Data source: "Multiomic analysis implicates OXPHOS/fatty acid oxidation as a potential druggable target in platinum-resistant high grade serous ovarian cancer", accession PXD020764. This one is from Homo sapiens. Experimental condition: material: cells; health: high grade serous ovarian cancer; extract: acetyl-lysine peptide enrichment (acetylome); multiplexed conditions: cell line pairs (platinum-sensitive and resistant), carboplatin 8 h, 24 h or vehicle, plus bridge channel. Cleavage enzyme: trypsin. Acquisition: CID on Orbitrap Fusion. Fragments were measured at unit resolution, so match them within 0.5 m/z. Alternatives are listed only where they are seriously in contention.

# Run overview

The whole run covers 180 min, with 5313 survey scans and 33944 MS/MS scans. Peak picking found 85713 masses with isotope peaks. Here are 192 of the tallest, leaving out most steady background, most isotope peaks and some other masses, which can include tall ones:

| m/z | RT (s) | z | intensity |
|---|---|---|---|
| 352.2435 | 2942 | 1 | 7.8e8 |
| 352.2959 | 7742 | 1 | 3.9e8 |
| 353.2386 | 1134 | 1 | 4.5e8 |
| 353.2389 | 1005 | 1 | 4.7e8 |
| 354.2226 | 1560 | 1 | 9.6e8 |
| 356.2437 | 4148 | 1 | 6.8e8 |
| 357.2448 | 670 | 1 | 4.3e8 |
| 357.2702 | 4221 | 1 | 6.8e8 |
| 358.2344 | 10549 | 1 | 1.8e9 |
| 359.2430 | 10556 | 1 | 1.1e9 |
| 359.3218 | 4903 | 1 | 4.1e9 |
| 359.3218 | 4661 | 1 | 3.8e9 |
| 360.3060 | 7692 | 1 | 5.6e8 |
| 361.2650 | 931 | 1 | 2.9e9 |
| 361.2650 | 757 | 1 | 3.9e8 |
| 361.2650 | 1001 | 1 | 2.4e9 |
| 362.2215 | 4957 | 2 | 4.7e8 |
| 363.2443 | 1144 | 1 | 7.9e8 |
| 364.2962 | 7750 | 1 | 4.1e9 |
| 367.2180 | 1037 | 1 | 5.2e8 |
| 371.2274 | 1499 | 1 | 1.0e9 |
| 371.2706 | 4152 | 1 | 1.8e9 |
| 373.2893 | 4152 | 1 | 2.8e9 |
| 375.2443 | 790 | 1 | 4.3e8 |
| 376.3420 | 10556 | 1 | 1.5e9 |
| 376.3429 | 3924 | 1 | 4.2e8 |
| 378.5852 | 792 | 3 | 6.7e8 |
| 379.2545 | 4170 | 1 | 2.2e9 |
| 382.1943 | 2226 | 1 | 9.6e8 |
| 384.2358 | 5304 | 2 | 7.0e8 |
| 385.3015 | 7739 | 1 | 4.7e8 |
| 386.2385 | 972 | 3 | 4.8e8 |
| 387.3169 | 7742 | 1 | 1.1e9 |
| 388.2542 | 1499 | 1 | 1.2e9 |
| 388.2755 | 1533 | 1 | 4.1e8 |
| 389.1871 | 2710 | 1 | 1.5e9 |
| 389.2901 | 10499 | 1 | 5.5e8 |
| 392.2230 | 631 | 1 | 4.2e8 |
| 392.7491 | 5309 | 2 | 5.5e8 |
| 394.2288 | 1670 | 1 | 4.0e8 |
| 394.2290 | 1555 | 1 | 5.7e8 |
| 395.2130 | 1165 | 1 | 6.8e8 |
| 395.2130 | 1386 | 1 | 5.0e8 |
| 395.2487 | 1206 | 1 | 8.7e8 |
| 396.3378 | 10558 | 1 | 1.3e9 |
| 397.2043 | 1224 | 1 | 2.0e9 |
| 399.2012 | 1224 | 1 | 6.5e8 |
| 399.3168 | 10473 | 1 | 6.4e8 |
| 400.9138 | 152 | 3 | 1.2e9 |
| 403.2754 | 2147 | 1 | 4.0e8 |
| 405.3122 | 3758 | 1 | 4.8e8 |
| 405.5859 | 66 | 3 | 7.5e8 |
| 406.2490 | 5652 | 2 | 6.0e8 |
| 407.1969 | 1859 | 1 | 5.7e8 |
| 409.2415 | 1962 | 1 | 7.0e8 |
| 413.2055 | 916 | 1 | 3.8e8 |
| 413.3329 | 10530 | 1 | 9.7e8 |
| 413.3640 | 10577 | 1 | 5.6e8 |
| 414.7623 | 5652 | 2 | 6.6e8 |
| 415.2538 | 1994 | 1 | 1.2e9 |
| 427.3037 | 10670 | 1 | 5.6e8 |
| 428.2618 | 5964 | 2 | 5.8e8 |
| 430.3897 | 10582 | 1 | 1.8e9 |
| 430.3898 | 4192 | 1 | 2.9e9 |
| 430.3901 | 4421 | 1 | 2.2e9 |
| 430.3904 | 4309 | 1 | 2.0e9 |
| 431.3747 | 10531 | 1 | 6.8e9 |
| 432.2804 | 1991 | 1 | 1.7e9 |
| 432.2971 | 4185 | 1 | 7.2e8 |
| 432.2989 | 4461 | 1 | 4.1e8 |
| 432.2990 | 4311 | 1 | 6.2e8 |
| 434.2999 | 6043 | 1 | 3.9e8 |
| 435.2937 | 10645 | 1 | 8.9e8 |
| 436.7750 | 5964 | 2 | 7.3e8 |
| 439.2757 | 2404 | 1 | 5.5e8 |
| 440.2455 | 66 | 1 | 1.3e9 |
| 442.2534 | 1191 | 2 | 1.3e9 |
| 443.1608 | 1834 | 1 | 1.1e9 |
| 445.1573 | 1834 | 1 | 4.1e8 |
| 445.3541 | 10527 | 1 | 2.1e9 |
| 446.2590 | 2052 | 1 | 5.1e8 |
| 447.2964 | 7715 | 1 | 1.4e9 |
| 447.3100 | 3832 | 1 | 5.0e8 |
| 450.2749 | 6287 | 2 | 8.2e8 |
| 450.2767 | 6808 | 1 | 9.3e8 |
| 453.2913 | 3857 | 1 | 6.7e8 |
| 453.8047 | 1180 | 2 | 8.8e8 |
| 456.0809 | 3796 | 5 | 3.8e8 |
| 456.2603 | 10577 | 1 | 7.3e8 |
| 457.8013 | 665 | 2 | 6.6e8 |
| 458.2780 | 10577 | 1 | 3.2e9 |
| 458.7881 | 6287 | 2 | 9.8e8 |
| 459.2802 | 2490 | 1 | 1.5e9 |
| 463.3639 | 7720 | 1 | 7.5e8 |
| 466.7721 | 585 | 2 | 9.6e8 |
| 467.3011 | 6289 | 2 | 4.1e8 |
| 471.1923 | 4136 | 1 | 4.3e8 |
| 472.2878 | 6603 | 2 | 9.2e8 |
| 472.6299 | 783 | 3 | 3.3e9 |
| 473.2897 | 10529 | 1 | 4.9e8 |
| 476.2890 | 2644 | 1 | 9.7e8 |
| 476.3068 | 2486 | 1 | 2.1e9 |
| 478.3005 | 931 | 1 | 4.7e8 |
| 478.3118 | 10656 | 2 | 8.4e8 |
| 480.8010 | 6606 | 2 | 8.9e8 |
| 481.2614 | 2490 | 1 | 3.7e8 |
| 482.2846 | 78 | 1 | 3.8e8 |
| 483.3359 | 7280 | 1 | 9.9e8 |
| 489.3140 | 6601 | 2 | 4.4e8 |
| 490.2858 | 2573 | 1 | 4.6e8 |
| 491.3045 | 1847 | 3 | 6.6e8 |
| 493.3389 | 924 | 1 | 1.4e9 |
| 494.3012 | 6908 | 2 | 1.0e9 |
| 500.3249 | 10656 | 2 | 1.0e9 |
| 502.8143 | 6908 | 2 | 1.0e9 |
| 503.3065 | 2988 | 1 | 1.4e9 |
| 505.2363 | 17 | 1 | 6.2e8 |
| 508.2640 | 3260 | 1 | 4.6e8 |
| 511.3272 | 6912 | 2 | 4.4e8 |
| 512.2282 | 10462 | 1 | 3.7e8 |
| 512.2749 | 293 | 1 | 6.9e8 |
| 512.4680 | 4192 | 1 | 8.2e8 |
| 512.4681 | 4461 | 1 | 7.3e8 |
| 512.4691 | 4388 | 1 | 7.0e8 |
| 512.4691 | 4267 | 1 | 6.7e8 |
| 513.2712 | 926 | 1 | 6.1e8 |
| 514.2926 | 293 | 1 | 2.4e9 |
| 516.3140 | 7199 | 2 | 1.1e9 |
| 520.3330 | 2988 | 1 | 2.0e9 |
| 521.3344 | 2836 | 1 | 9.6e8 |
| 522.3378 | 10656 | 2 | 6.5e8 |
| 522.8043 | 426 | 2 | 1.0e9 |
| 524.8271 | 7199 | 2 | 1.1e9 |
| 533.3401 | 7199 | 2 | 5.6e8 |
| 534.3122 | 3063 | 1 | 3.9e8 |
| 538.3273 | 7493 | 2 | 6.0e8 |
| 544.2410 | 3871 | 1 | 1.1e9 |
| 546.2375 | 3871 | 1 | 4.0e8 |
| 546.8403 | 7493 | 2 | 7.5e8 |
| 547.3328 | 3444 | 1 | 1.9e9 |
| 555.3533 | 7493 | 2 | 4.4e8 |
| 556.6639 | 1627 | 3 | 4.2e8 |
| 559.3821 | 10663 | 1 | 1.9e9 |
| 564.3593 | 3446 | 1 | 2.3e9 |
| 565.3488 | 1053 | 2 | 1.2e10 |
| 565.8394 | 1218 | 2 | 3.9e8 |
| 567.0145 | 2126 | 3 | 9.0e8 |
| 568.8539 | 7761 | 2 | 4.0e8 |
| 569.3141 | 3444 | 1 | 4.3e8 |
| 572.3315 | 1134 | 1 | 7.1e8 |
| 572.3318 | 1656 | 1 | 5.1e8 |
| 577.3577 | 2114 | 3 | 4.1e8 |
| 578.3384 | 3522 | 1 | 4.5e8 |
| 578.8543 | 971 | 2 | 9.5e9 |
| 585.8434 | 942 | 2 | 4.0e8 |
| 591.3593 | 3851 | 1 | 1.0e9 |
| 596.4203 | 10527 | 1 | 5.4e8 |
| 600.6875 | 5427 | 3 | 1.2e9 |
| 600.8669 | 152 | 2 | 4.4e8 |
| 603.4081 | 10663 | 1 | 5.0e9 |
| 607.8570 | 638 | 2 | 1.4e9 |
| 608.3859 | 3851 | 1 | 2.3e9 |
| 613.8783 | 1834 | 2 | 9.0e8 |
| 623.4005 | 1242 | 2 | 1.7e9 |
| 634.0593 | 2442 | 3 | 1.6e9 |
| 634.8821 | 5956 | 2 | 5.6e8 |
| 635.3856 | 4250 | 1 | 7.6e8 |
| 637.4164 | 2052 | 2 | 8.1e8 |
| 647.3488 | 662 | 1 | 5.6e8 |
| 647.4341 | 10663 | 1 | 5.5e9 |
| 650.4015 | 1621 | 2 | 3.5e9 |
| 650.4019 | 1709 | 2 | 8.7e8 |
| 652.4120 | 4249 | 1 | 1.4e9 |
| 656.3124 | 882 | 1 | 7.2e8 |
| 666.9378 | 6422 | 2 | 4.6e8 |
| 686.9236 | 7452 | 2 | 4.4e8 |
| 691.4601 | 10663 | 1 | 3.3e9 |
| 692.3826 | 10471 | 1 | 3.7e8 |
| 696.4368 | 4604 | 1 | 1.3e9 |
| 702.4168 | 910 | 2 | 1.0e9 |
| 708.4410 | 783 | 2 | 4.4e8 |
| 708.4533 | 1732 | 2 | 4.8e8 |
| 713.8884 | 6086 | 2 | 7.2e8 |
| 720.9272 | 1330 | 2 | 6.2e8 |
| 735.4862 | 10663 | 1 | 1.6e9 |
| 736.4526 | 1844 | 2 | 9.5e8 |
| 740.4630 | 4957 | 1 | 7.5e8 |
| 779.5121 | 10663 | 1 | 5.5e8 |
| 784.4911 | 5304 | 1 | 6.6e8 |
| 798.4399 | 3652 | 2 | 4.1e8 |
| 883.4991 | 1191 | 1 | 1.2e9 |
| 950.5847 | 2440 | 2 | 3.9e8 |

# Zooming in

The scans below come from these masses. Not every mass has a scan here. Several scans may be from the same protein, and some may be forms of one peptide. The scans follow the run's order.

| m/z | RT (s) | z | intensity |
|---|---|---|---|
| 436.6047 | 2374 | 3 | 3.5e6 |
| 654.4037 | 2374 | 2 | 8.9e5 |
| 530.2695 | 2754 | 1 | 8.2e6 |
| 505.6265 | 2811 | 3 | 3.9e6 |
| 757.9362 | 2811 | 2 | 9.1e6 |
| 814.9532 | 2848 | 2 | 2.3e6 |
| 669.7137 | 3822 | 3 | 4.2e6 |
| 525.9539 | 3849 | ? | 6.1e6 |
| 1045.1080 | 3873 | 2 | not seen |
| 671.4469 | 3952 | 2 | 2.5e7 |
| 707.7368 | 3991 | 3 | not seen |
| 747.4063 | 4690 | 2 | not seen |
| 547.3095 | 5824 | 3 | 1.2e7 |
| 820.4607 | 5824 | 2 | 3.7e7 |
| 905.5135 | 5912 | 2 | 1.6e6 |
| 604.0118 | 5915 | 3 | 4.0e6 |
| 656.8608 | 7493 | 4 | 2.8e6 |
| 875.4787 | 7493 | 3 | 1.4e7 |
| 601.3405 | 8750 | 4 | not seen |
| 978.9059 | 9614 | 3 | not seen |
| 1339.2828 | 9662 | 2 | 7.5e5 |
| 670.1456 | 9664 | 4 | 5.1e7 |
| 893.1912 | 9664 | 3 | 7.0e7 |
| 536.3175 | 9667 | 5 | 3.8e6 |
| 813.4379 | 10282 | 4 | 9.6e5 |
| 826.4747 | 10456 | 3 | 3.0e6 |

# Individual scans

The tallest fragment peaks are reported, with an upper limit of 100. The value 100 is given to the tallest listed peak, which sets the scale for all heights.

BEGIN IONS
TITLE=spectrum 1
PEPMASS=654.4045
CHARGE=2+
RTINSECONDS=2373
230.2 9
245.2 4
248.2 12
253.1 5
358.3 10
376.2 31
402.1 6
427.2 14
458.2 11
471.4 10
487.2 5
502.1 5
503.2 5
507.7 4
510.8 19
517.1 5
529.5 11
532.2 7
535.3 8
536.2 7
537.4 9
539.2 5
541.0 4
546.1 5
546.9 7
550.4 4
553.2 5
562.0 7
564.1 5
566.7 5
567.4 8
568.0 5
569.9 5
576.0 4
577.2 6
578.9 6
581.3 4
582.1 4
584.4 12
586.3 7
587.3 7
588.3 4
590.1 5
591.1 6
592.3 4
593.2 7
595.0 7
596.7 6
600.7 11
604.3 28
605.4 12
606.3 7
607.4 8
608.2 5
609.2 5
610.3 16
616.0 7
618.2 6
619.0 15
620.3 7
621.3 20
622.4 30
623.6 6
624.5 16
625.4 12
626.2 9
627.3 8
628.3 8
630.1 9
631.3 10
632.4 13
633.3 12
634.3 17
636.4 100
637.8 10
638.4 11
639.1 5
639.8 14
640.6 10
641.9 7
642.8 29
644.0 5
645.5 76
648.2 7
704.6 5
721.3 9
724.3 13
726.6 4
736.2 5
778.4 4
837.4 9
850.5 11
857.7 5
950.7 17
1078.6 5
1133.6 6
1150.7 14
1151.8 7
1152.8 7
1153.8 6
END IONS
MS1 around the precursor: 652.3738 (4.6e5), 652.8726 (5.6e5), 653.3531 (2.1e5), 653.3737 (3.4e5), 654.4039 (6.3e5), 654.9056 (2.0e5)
Peptide: [TMT6plex]-QLLHEK[Acetyl]IR
Probability: 99%
Source protein: ATP-binding cassette sub-family E member 1 (ABCE1, P61221)
Peak annotations: y3 +K[Acetyl]IR = 458.2; y4 +E = 587.3; y5 +H = 724.3; y6 +L = 837.4; y7 +L = 950.7; b1 +[TMT6plex]-Q = 358.3; b2 +L = 471.4; b3 +L = 584.4; b4 +H = 721.3; b5 +E = 850.5; b7 +K[Acetyl]I = 1133.6; b3-NH3 = 567.4; prec-H2O++ = 645.5

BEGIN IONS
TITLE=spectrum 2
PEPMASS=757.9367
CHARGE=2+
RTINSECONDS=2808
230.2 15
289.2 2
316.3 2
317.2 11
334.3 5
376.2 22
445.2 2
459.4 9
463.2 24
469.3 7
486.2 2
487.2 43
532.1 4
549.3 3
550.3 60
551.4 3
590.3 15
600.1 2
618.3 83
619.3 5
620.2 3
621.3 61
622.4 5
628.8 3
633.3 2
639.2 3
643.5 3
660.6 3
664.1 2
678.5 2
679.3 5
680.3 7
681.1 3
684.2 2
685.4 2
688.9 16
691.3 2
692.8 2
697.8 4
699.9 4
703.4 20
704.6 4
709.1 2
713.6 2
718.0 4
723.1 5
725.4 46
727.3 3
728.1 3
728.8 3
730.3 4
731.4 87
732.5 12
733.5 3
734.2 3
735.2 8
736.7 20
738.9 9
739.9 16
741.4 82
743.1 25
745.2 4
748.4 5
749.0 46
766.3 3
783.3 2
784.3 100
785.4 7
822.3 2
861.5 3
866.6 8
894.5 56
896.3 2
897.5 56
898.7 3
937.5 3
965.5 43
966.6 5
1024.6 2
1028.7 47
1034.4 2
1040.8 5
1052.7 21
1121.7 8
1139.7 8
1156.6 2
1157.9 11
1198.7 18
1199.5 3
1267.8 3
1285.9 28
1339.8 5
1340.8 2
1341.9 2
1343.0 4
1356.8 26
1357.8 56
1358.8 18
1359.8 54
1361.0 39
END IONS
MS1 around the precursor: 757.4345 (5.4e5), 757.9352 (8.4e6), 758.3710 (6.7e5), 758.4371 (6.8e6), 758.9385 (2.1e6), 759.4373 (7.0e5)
Peptide: [TMT6plex]-SK[Acetyl]MIYASSK[TMT6plex]
Probability: 99%
Source protein: Cofilin-1 (CFL1, P23528) (or a close relative)
Peak annotations: y1 +K[TMT6plex] = 376.2; y2 +S = 463.2; y3 +S = 550.3; y4 +A = 621.3; y5 +Y = 784.3; y6 +I = 897.5; y7 +M = 1028.7; y8 +K[Acetyl] = 1198.7; b1 +[TMT6plex]-S = 317.2; b2 +K[Acetyl] = 487.2; b3 +M = 618.3; b4 +I = 731.4; b5 +Y = 894.5; b6 +A = 965.5; b7 +S = 1052.7; b8 +S = 1139.7; y5-H2O = 766.3; b2-H2O = 469.3; a1 = 289.2; a2 = 459.4; a3 = 590.3; a4 = 703.4; a6 = 937.5; a7 = 1024.6; prec-H2O++ = 749.0; y3 M+1 = 551.4; b3 M+1 = 619.3; y4 M+1 = 622.4; b4 M+1 = 732.5; y5 M+1 = 785.4; b6 M+1 = 966.6; y8 M+1 = 1199.5

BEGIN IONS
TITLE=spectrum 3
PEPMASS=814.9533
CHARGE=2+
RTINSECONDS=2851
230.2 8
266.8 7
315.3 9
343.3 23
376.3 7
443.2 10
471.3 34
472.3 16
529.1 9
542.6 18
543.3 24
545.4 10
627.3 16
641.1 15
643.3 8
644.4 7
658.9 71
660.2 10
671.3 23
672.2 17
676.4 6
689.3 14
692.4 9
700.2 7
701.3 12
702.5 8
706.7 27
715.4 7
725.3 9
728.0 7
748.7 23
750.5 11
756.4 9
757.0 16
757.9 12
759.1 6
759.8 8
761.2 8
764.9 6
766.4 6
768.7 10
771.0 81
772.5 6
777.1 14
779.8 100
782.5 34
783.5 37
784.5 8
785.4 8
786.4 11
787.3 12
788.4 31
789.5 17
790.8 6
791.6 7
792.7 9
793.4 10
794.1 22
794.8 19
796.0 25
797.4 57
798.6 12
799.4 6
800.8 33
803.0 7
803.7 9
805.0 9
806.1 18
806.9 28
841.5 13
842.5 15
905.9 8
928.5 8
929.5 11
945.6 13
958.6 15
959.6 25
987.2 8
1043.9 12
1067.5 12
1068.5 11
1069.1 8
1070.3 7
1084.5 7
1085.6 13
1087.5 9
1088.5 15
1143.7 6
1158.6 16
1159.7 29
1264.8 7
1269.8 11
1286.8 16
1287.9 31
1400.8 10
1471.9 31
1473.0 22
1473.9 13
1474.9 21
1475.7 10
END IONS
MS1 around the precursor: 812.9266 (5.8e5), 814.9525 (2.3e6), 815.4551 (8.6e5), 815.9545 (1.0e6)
Peptide: [TMT6plex]-LQAEK[Acetyl]SRPVMQA
Probability: 99%
Source protein: Nitric oxide synthase-interacting protein (NOSIP, Q9Y314)
Peak annotations: y5 = 545.4; y6 +R = 701.3; y7 +S = 788.4; y8 +K[Acetyl] = 958.6; y9 +E = 1087.5; y10 +A = 1158.6; y11 +Q = 1286.8; b1 +[TMT6plex]-L = 343.3; b2 +Q = 471.3; b4 +AE = 671.3; b5 +K[Acetyl] = 841.5; b6 +S = 928.5; b7 +R = 1084.5; b7-NH3 = 1067.5; a1 = 315.3; a2 = 443.2; prec-H2O++ = 806.1; y7 M+1 = 789.5

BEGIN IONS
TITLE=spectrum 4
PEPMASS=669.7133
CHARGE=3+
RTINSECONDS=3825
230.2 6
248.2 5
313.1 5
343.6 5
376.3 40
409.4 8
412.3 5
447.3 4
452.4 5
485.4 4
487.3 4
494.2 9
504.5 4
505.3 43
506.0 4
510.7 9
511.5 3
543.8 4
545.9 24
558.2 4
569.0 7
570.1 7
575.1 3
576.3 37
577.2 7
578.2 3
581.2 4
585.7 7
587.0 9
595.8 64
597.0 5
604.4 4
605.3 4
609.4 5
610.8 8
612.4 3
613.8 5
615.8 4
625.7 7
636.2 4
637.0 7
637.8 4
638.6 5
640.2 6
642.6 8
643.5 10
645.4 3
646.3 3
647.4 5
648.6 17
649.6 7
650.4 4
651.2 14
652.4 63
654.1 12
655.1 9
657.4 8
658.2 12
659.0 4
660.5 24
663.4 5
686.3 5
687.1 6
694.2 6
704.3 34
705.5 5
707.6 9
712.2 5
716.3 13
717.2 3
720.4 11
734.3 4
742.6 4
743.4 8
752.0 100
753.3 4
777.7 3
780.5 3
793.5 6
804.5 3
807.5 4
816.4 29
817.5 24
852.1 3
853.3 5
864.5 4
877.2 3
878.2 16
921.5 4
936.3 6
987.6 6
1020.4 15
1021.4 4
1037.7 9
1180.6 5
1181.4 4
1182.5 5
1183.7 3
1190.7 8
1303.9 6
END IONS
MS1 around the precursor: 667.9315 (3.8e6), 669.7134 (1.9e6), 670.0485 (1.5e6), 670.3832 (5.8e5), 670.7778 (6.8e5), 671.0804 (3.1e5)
Peptide: [TMT6plex]-GGTGFAGSGVK[Acetyl]LQAEK[TMT6plex]
Probability: 99%
Source protein: Nitric oxide synthase-interacting protein (NOSIP, Q9Y314)
Peak annotations: y1 +K[TMT6plex] = 376.3; y2 +E = 505.3; y3 +A = 576.3; y4 +Q = 704.3; y5 +L = 817.5; y6 +K[Acetyl] = 987.6; y6++ = 494.2; y9++ +SGV = 615.8; b6 = 720.4; b8 +GS = 864.5; b9 +G = 921.5; b10 +V = 1020.4; b10++ = 510.7; b11 +K[Acetyl] = 1190.7; b11++ = 595.8; b12++ +L = 652.4; b13++ +Q = 716.3; b14++ +A = 752.0; b15++ +E = 816.4; y2-H2O = 487.3; b11-H2O++ = 587.0; b12-H2O++ = 643.5; b13-H2O++ = 707.6; b14-NH3++ or b14-H2O++ = 743.4; y3 M+1 = 577.2; y4 M+1 = 705.5; b10 M+1 = 1021.4

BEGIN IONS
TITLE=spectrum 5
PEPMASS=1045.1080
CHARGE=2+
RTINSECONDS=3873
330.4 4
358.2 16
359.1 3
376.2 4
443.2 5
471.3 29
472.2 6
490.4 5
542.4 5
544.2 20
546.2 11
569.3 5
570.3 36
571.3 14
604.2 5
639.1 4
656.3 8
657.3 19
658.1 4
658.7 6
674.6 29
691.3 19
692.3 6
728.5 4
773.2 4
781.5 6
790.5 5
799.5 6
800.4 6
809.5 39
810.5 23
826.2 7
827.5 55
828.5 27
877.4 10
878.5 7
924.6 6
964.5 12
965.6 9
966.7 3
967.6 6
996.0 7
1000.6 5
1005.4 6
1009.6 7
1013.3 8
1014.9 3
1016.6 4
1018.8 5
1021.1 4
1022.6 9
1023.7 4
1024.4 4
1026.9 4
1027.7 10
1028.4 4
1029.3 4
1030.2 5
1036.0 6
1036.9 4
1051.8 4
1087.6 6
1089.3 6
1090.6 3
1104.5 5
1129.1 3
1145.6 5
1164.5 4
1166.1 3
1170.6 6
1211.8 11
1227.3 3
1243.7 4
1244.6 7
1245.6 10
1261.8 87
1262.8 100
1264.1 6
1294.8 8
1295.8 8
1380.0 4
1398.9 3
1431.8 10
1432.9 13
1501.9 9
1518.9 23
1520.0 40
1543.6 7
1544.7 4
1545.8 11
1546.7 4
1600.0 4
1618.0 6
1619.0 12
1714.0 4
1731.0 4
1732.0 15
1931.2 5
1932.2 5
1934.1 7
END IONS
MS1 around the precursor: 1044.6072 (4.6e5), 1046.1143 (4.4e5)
Peptide: [TMT6plex]-QLVSK[Acetyl]PLSSSVSNNK[TMT6plex] picked at isotope +1
Probability: 99%
Source protein: YTH domain-containing protein 1 (YTHDC1, Q96MU7)
Peak annotations: y1 +K[TMT6plex] = 376.2; y2 +N = 490.4; y3 +N = 604.2; y4 +S = 691.3; y5 +V = 790.5; y6 +S = 877.4; y7 +S = 964.5; y9 +LS = 1164.5; y10 +P = 1261.8; y11 +K[Acetyl] = 1431.8; y12 +S = 1518.9; y13 +V = 1618.0; y14 +L = 1731.0; b1 +[TMT6plex]-Q = 358.2; b2 +L = 471.3; b3 +V = 570.3; b4 +S = 657.3; b5 +K[Acetyl] = 827.5; b6 +P = 924.6; b9 +LSS = 1211.8; y10-H2O = 1243.7; y10-NH3 = 1244.6; y12-NH3 = 1501.9; y13-H2O = 1600.0; y14-NH3 = 1714.0; a2 = 443.2; a3 = 542.4; a5 = 799.5; a7 = 1009.6; y13++ or b5-H2O = 809.5; b1 M+1 = 359.1; b3 M+1 = 571.3; y4 M+1 = 692.3; b5 M+1 = 828.5; y6 M+1 = 878.5; y7 M+1 = 965.6

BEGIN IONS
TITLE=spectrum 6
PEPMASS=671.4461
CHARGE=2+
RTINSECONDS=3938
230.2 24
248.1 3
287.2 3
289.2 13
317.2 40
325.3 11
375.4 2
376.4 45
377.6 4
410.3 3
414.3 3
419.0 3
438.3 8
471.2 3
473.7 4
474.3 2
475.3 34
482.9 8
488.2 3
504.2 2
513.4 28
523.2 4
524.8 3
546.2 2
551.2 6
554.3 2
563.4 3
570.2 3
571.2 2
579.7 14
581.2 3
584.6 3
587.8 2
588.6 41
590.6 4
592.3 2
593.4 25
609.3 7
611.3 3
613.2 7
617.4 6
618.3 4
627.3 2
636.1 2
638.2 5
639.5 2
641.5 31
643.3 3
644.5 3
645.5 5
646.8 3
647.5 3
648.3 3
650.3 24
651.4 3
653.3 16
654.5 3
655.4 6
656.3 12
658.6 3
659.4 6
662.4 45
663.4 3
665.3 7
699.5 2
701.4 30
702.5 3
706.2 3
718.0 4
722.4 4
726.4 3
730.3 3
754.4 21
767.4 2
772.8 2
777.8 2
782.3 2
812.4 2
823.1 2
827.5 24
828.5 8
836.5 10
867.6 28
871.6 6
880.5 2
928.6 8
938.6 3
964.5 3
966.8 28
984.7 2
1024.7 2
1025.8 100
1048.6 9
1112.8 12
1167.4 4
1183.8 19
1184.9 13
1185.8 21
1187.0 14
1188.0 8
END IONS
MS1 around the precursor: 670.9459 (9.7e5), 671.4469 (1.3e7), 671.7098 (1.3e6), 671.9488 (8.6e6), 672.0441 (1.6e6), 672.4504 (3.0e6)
Peptide: [TMT6plex]-SPGK[Acetyl]LLVK[TMT6plex]
Probability: 99%
Source protein: Methyl-CpG-binding protein 2 (MECP2, P51608)
Peak annotations: y1 +K[TMT6plex] = 376.4; y2 +V = 475.3; y3 +L = 588.6; y4 +L = 701.4; y5 +K[Acetyl] = 871.6; y6 +G = 928.6; y7 +P = 1025.8; y7++ = 513.4; b1 +[TMT6plex]-S = 317.2; b2 +P = 414.3; b4 +GK[Acetyl] = 641.5; b5 +L = 754.4; b6 +L = 867.6; b7 +V = 966.8; a1 = 289.2; prec-H2O++ = 662.4; y4 M+1 = 702.5

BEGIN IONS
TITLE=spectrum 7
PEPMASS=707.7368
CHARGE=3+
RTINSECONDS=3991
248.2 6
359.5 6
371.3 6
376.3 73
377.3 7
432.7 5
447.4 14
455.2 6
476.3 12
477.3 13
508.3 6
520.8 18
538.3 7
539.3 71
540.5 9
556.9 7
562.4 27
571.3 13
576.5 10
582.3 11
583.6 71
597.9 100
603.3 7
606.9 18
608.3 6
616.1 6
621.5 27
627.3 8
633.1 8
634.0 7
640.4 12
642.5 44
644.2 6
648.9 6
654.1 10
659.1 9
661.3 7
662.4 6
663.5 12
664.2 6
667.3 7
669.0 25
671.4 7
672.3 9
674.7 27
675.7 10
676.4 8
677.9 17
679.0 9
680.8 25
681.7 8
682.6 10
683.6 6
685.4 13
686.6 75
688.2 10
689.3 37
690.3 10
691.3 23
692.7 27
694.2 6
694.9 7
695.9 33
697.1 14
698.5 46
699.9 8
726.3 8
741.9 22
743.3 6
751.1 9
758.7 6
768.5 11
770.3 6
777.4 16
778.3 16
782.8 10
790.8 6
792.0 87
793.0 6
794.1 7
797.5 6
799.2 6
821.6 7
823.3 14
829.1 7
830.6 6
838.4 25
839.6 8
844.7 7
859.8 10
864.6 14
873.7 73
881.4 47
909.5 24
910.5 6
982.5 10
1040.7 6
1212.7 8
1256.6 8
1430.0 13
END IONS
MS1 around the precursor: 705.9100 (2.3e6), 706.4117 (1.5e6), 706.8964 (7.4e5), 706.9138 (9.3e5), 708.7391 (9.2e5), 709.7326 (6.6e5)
Peptide: [TMT6plex]-TQPAVATAATAAEK[Acetyl]YK[TMT6plex]
Probability: 99%
Source protein: Methyl-CpG-binding protein 2 (MECP2, P51608)
Peak annotations: y1 +K[TMT6plex] = 376.3; y2 +Y = 539.3; y4 +EK[Acetyl] = 838.4; y5 +A = 909.5; y5++ = 455.2; y11++ = 698.5; b4 = 627.3; b5 +V = 726.3; b6 +A = 797.5; b9 +TAA = 1040.7; b9++ = 520.8; b10++ +T = 571.3; b11 +A = 1212.7; b11++ = 606.9; b12++ +A = 642.5; b14++ +EK[Acetyl] = 792.0; b15++ +Y = 873.7; y3-H2O = 691.3; y11-H2O++ = 689.3; b3-H2O = 538.3; b7-NH3 = 881.4; b8-H2O++ = 476.3; b10-H2O++ = 562.4; b15-H2O++ = 864.6; y15+++ or b11-H2O++ = 597.9; y1 M+1 = 377.3; y2 M+1 = 540.5; y5 M+1 = 910.5

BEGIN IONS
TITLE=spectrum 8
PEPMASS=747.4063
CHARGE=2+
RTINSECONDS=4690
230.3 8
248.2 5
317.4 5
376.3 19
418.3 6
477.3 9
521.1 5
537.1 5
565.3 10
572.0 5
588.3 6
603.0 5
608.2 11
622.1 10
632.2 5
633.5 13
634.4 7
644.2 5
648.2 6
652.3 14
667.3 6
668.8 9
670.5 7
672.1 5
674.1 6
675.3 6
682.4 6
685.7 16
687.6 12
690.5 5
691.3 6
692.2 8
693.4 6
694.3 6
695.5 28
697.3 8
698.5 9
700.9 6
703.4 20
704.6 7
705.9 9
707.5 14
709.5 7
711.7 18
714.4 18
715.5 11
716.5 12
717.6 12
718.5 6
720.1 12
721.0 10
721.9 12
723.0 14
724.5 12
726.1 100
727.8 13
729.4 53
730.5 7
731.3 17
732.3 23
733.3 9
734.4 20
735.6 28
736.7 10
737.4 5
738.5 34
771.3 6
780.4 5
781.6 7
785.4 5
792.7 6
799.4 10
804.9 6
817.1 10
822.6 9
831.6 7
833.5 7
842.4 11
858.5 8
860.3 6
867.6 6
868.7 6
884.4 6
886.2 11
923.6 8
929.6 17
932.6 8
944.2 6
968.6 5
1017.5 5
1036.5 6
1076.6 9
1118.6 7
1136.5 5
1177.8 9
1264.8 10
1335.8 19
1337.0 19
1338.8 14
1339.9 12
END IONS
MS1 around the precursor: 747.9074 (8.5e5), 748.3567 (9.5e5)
Peptide: [TMT6plex]-STFSFSMTK[TMT6plex]
Probability: 99%
Source protein: Nuclear pore complex protein Nup153 (NUP153, P49790)
Peak annotations: y1 +K[TMT6plex] = 376.3; y2 +T = 477.3; y3 +M = 608.2; y4 +S = 695.5; y5 +F = 842.4; y6 +S = 929.6; y7 +F = 1076.6; y8 +T = 1177.8; b1 +[TMT6plex]-S = 317.4; b2 +T = 418.3; b3 +F = 565.3; b4 +S = 652.3; b5 +F = 799.4; b7 +SM = 1017.5; b8 +T = 1118.6; b5-H2O = 781.6; prec-H2O++ = 738.5

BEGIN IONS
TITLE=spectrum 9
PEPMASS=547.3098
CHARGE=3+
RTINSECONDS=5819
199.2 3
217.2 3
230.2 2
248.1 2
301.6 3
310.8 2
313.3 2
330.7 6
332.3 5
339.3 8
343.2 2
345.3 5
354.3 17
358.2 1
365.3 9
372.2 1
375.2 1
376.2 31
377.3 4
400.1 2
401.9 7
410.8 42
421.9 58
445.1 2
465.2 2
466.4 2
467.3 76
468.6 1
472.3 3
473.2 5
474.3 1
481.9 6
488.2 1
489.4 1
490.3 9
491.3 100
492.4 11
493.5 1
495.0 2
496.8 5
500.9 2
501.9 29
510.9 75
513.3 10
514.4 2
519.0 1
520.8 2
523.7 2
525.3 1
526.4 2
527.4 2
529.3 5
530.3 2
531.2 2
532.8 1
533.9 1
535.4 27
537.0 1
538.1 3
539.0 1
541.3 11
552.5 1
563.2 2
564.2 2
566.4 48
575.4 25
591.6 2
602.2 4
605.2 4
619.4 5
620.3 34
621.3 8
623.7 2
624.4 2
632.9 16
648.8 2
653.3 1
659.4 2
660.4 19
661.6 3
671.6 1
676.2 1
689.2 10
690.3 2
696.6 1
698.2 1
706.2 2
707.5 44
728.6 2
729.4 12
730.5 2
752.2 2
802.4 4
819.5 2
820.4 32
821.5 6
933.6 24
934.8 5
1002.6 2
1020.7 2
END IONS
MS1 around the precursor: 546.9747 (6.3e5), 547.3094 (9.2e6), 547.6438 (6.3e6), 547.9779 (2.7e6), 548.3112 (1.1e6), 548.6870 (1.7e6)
Peptide: [TMT6plex]-AVLFC[Carbamidomethyl]LSEDK[TMT6plex]
Probability: 99%
Source protein: Cofilin-1 (CFL1, P23528)
Peak annotations: y1 +K[TMT6plex] = 376.2; y2 +D = 491.3; y3 +E = 620.3; y3++ = 310.8; y4 +S = 707.5; y4++ = 354.3; b3 +[TMT6plex]-AVL = 513.3; b4 +F = 660.4; b6 +C[Carbamidomethyl]L = 933.6; b6++ = 467.3; b7 +S = 1020.7; b7++ = 510.9; b8++ +E = 575.4; b9++ +D = 632.9; y2-H2O = 473.2; y3-H2O = 602.2; b7-H2O++ = 501.9; b8-H2O++ = 566.4; y5++ or b5++ = 410.8; y5 or b5 = 820.4; prec-H2O+++ = 541.3; y1 M+1 = 377.3; y2-H2O M+1 = 474.3; y2 M+1 = 492.4; b3 M+1 = 514.4; y3 M+1 = 621.3; b4 M+1 = 661.6

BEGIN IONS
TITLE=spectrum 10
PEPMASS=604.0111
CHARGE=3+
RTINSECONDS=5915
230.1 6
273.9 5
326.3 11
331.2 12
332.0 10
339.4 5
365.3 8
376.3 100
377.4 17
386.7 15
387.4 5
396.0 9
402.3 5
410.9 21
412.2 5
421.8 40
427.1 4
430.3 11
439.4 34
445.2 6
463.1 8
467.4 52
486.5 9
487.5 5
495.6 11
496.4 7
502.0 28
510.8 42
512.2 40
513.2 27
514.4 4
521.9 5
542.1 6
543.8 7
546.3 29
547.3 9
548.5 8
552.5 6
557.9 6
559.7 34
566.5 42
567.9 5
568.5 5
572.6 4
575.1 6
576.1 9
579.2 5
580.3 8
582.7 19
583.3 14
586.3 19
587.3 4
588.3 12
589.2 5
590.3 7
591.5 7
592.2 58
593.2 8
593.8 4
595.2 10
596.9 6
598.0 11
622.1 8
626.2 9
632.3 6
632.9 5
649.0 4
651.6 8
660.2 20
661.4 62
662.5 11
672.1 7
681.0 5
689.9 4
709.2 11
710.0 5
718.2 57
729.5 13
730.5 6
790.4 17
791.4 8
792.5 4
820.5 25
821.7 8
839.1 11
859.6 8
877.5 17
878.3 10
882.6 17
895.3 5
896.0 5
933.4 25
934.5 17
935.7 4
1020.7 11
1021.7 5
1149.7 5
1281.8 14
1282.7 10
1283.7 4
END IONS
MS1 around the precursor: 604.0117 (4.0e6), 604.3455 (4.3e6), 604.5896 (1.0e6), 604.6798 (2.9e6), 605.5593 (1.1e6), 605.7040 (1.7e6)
Compared with scan 9, this peptide measures about 170.10 Da heavier. Shared peaks include scan 9's b4, b6, b6++, b7++ and y1. Shifted by that mass, divided by the ion's charge: scan 9's b9++ to 718.2 (b10++ here), y2 to 661.4 (y3 here), y3 to 790.4 (y4 here), y4 to 877.5 (y5 here), y4++ to 439.4 (y5++ here).
Peptide: [TMT6plex]-AVLFC[Carbamidomethyl]LSEDK[Acetyl]K[TMT6plex]
Probability: 99%
Source protein: Cofilin-1 (CFL1, P23528)
Peak annotations: y1 +K[TMT6plex] = 376.3; y2 +K[Acetyl] = 546.3; y3 +D = 661.4; y4 +E = 790.4; y5 +S = 877.5; y5++ = 439.4; y6++ +L = 495.6; y7++ +C[Carbamidomethyl] = 576.1; b4 = 660.2; b5 +C[Carbamidomethyl] = 820.5; b5++ = 410.9; b6 +L = 933.4; b6++ = 467.4; b7++ +S = 510.8; b8 +E = 1149.7; b10++ +DK[Acetyl] = 718.2; y5-H2O++ = 430.3; b8-H2O++ = 566.5; prec-H2O+++ = 598.0; y1 M+1 = 377.4; y2 M+1 = 547.3; y3 M+1 = 662.5; y4 M+1 = 791.4; y5 M+1 = 878.3; b6 M+1 = 934.5

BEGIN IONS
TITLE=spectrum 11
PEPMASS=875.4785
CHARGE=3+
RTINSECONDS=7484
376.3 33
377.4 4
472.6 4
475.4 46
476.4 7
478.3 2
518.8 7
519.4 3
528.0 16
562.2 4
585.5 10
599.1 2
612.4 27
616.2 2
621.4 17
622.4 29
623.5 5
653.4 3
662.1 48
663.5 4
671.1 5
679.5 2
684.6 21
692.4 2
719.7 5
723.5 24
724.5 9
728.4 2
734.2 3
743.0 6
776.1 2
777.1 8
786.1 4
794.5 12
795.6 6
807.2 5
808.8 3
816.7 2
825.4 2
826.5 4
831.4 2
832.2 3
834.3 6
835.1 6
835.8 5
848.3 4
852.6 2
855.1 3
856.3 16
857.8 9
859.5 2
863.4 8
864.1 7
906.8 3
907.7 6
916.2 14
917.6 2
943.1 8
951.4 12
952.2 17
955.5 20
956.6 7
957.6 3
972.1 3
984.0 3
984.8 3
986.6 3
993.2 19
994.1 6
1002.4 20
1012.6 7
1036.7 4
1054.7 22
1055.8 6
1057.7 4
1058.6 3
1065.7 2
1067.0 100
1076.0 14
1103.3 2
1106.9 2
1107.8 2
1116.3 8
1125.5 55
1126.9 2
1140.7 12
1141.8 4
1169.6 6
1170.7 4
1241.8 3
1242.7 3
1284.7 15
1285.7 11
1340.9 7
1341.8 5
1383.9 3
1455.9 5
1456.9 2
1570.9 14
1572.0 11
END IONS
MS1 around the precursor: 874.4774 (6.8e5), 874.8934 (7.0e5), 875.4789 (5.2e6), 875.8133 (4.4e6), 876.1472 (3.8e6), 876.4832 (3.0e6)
Peptide: [TMT6plex]-EILVGDVGQTVDDPYATFVK[TMT6plex]
Probability: 99%
Source protein: Cofilin-1 (CFL1, P23528)
Peak annotations: y1 +K[TMT6plex] = 376.3; y2 +V = 475.4; y3 +F = 622.4; y4 +T = 723.5; y5 +A = 794.5; y7 +PY = 1054.7; y7++ = 528.0; y8 +D = 1169.6; y9 +D = 1284.7; y10 +V = 1383.9; y10++ = 692.4; y11++ +T = 743.0; b4 = 684.6; b7 +GDV = 955.5; b8 +G = 1012.6; b9 +Q = 1140.7; b10 +T = 1241.8; b10++ = 621.4; b11 +V = 1340.9; b12 +D = 1455.9; b12++ = 728.4; b13 +D = 1570.9; b15++ +PY = 916.2; b16++ +A = 951.4; b17++ +T = 1002.4; b18++ +F = 1076.0; b19++ +V = 1125.5; b10-H2O++ = 612.4; b11-H2O++ = 662.1; b17-H2O++ = 993.2; b18-H2O++ = 1067.0; y8++ or b3 = 585.5; y1 M+1 = 377.4; y2 M+1 = 476.4; y3 M+1 = 623.5; y4 M+1 = 724.5; y5 M+1 = 795.6; b7 M+1 = 956.6; y7 M+1 = 1055.8; b9 M+1 = 1141.8; y8 M+1 = 1170.7; y9 M+1 = 1285.7; b11 M+1 = 1341.8; b12 M+1 = 1456.9; b13 M+1 = 1572.0

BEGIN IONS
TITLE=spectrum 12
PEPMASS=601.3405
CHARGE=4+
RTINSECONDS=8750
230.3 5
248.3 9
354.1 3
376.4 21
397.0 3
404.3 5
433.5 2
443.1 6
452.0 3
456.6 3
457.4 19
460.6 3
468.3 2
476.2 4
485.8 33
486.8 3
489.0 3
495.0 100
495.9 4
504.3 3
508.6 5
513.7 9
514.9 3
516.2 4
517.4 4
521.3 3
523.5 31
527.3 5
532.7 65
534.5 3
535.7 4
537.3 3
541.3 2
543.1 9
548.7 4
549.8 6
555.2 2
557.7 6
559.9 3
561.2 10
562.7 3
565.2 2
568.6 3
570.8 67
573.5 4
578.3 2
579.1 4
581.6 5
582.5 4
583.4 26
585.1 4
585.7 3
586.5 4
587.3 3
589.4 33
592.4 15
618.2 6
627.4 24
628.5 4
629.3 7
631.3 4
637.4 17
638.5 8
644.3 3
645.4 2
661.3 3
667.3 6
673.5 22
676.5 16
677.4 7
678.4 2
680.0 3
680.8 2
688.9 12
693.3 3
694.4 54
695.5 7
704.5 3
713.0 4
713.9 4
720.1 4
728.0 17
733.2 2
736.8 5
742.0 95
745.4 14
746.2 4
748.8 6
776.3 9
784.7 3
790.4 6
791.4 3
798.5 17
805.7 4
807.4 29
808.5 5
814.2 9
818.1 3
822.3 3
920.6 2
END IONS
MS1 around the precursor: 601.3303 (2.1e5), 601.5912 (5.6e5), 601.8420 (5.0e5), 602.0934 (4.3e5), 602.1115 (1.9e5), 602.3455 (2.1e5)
Peptide: [TMT6plex]-TGQLFHIDFGHILGNFK[TMT6plex]
Probability: 99%
Source protein: Phosphatidylinositol 4,5-bisphosphate 3-kinase catalytic subunit beta isoform (PIK3CB, P42338)
Peak annotations: y1 +K[TMT6plex] = 376.4; y2 +F = 523.5; y3 +N = 637.4; y4 +G = 694.4; y5 +L = 807.4; y6 +I = 920.6; y10++ = 688.9; y11++ +I = 745.4; y12++ +H = 814.2; y12+++ = 543.1; b3 +[TMT6plex]-TGQ = 516.2; b4 +L = 629.3; b5 +F = 776.3; b6++ +H = 457.4; b7++ +I = 513.7; b10++ +DFG = 673.5; b11++ +H = 742.0; b11+++ = 495.0; b12++ +I = 798.5; b12+++ = 532.7; b14+++ +LG = 589.4; b15+++ +N = 627.4; b16+++ or y4-H2O = 676.5; y3 M+1 = 638.5; y4 M+1 = 695.5; y5 M+1 = 808.5

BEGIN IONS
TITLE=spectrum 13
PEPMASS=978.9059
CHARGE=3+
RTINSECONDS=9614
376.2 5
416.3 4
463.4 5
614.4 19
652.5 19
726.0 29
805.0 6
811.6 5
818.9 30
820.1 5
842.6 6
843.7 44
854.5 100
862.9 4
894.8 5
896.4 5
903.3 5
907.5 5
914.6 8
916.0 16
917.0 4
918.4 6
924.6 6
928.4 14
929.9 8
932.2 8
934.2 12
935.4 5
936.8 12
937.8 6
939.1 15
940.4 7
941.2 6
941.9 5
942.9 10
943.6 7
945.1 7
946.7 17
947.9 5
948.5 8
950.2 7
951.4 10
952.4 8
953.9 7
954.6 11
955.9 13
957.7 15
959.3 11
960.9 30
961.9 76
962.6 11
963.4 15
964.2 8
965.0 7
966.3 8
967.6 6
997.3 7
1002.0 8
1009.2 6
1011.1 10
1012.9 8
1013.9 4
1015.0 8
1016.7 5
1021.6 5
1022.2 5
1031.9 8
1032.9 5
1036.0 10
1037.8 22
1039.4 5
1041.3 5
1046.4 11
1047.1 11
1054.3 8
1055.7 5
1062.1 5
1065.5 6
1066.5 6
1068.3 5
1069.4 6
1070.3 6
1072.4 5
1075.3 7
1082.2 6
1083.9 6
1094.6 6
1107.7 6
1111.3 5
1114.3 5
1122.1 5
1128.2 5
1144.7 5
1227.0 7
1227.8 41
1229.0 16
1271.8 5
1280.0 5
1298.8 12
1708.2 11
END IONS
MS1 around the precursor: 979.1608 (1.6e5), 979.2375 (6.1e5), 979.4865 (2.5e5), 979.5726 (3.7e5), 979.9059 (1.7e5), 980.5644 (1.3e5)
Peptide: [TMT6plex]-K[TMT6plex]EDLVFIFWAPESAPLK[Acetyl]SK[TMT6plex]
Probability: 99%
Source protein: Cofilin-1 (CFL1, P23528) (or a close relative)
Peak annotations: y2 +SK[TMT6plex] = 463.4; y5 +PLK[Acetyl] = 843.7; y6 +A = 914.6; y9 +PES = 1227.8; y9++ = 614.4; y10 +A = 1298.8; y14++ = 946.7; b7++ = 652.5; b8++ +F = 726.0; b10 +WA = 1708.2; b10++ = 854.5; b11++ +P = 903.3; b12++ +E = 967.6; b13++ +S = 1011.1; b14++ +A = 1047.1; b14-H2O++ = 1037.8; y9 M+1 = 1229.0

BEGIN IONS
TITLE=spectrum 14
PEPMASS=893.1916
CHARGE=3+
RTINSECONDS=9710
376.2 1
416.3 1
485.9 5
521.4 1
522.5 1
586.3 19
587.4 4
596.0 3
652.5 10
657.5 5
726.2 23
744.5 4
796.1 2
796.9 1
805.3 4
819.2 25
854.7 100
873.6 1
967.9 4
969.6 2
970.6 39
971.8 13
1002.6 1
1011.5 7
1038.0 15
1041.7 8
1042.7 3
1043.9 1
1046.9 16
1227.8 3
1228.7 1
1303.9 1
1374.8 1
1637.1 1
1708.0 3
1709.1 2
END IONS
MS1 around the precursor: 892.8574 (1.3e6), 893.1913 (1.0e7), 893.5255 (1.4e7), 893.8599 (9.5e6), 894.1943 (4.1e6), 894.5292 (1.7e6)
Relative to scan 13, the neutral mass is about 257.14 Da lighter. The peaks in common include that scan's b7++, b8++, b10, b10++, b12++, b13++ and b14++. Moved by the same mass, divided by the ion's charge: scan 13's y5 to 586.3 (y3 here), y6 to 657.5 (y4 here), y9 to 970.6 (y7 here), y9++ to 485.9 (y7++ here), y10 to 1041.7 (y8 here).
Peptide: [TMT6plex]-K[TMT6plex]EDLVFIFWAPESAPLK[TMT6plex]
Probability: 99%
Source protein: Cofilin-1 (CFL1, P23528) (or a close relative)
Peak annotations: y3 +PLK[TMT6plex] = 586.3; y4 +A = 657.5; y6 +ES = 873.6; y7 +P = 970.6; y7++ = 485.9; y8 +A = 1041.7; y9 +W = 1227.8; y10 +F = 1374.8; b6++ = 596.0; b7++ +I = 652.5; b8++ +F = 726.2; b9++ +W = 819.2; b10 +A = 1708.0; b10++ = 854.7; b12++ +PE = 967.9; b13++ +S = 1011.5; b14++ +A = 1046.9; y7 M+1 = 971.8; y8 M+1 = 1042.7; y9 M+1 = 1228.7; b10 M+1 = 1709.1

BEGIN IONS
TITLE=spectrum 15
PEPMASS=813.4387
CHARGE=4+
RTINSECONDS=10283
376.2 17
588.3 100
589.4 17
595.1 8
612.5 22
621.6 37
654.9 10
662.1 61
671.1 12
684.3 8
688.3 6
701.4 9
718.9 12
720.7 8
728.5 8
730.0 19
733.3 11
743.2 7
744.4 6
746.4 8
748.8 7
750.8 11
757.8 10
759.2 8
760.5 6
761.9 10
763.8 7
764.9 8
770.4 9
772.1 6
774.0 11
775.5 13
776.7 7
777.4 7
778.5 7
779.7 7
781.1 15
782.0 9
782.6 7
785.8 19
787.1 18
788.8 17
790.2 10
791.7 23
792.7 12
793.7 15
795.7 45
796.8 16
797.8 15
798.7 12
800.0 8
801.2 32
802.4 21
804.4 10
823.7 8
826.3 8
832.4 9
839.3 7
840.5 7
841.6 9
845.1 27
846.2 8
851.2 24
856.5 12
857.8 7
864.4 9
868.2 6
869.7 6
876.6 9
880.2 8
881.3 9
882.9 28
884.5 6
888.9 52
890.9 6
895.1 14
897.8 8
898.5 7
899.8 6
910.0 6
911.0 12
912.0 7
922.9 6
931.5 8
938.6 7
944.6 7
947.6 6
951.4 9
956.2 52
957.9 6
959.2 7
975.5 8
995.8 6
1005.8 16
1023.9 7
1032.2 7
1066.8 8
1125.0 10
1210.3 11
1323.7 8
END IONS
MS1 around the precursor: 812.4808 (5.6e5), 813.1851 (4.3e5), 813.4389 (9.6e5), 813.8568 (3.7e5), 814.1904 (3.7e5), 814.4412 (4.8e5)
Against scan 11, the neutral mass is about 626.31 Da heavier. Recurring here: scan 11's b10++, b12++, b16++, b19++ and y1. Moved by the same mass, divided by the ion's charge: scan 11's y10++ to 1005.8 (y15++ here).
Peptide: [TMT6plex]-EILVGDVGQTVDDPYATFVK[Acetyl]MLPDK[TMT6plex]
Probability: 90%
Source protein: Cofilin-1 (CFL1, P23528)
Peak annotations: y1 +K[TMT6plex] = 376.2; y3 +PD = 588.3; y4 +L = 701.4; y5 +M = 832.4; y13++ = 898.5; y14++ +D = 956.2; y15++ +V = 1005.8; b6 = 856.5; b10++ = 621.6; b12++ +VD = 728.5; b13++ +D = 785.8; b16++ +PYA = 951.4; b19++ +TFV = 1125.0; b20++ +K[Acetyl] = 1210.3; y15+++ or b11++ = 671.1; y3 M+1 = 589.4

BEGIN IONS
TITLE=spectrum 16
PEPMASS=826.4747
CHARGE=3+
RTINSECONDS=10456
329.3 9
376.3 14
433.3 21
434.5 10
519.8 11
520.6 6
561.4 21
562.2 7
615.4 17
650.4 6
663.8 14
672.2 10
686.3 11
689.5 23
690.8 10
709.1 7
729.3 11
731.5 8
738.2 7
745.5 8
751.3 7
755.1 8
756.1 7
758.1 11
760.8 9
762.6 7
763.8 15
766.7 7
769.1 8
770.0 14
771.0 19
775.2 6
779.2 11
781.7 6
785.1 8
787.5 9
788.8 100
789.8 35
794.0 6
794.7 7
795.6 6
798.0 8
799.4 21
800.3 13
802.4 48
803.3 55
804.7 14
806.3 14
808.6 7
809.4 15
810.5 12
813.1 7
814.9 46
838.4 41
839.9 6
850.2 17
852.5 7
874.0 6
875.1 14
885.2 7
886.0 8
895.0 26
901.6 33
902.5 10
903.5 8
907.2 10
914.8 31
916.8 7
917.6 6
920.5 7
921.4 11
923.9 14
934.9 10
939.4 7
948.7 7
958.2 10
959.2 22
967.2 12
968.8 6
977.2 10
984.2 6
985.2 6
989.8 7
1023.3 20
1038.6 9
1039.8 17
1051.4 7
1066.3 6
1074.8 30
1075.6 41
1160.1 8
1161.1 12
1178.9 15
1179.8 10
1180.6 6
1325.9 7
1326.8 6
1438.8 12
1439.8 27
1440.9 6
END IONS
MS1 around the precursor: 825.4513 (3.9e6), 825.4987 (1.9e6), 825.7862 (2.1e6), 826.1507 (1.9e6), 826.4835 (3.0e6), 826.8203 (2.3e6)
Peptide: none found

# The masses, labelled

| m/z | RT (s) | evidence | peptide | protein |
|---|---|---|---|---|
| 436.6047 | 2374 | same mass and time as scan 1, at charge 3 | [TMT6plex]-QLLHEK[Acetyl]IR | ABCE1 |
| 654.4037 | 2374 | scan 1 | [TMT6plex]-QLLHEK[Acetyl]IR | ABCE1 |
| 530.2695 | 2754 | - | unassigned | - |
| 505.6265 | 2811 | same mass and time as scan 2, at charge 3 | [TMT6plex]-SK[Acetyl]MIYASSK[TMT6plex] | CFL1 (or a close relative) |
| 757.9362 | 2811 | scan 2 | [TMT6plex]-SK[Acetyl]MIYASSK[TMT6plex] | CFL1 (or a close relative) |
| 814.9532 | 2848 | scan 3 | [TMT6plex]-LQAEK[Acetyl]SRPVMQA | NOSIP |
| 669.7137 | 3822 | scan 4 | [TMT6plex]-GGTGFAGSGVK[Acetyl]LQAEK[TMT6plex] | NOSIP |
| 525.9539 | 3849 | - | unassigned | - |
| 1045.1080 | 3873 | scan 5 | [TMT6plex]-QLVSK[Acetyl]PLSSSVSNNK[TMT6plex] picked at isotope +1 | YTHDC1 |
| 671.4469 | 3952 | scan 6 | [TMT6plex]-SPGK[Acetyl]LLVK[TMT6plex] | MECP2 |
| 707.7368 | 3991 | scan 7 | [TMT6plex]-TQPAVATAATAAEK[Acetyl]YK[TMT6plex] | MECP2 |
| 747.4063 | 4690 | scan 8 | [TMT6plex]-STFSFSMTK[TMT6plex] | NUP153 |
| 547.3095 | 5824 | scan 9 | [TMT6plex]-AVLFC[Carbamidomethyl]LSEDK[TMT6plex] | CFL1 |
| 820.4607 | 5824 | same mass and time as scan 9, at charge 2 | [TMT6plex]-AVLFC[Carbamidomethyl]LSEDK[TMT6plex] | CFL1 |
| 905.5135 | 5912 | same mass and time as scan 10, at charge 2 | [TMT6plex]-AVLFC[Carbamidomethyl]LSEDK[Acetyl]K[TMT6plex] | CFL1 |
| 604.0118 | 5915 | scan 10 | [TMT6plex]-AVLFC[Carbamidomethyl]LSEDK[Acetyl]K[TMT6plex] | CFL1 |
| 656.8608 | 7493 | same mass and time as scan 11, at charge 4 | [TMT6plex]-EILVGDVGQTVDDPYATFVK[TMT6plex] | CFL1 |
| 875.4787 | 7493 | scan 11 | [TMT6plex]-EILVGDVGQTVDDPYATFVK[TMT6plex] | CFL1 |
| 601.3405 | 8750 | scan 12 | [TMT6plex]-TGQLFHIDFGHILGNFK[TMT6plex] | PIK3CB |
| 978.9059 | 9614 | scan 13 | [TMT6plex]-K[TMT6plex]EDLVFIFWAPESAPLK[Acetyl]SK[TMT6plex] | CFL1 (or a close relative) |
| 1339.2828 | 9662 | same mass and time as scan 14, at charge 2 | [TMT6plex]-K[TMT6plex]EDLVFIFWAPESAPLK[TMT6plex] | CFL1 (or a close relative) |
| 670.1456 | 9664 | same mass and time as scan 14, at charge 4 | [TMT6plex]-K[TMT6plex]EDLVFIFWAPESAPLK[TMT6plex] | CFL1 (or a close relative) |
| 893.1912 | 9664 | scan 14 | [TMT6plex]-K[TMT6plex]EDLVFIFWAPESAPLK[TMT6plex] | CFL1 (or a close relative) |
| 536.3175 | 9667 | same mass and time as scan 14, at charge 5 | [TMT6plex]-K[TMT6plex]EDLVFIFWAPESAPLK[TMT6plex] | CFL1 (or a close relative) |
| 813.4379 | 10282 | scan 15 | [TMT6plex]-EILVGDVGQTVDDPYATFVK[Acetyl]MLPDK[TMT6plex] | CFL1 |
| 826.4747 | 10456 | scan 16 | unassigned | - |

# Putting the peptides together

- Scans 2, 9, 10, 11, 13, 14 and 15: 7 peptides of Cofilin-1 (CFL1, P23528). These scans cover residues 35-45, 54-78 and 96-121 of its 166 residues. 3 of the peptides could also come from a close relative.
- Scans 3 and 4: 2 peptides of Nitric oxide synthase-interacting protein (NOSIP, Q9Y314). These scans cover residues 279-301 of its 301 residues.
- Scans 6 and 7: 2 peptides of Methyl-CpG-binding protein 2 (MECP2, P51608). These scans cover residues 216-223 and 436-451 of its 486 residues.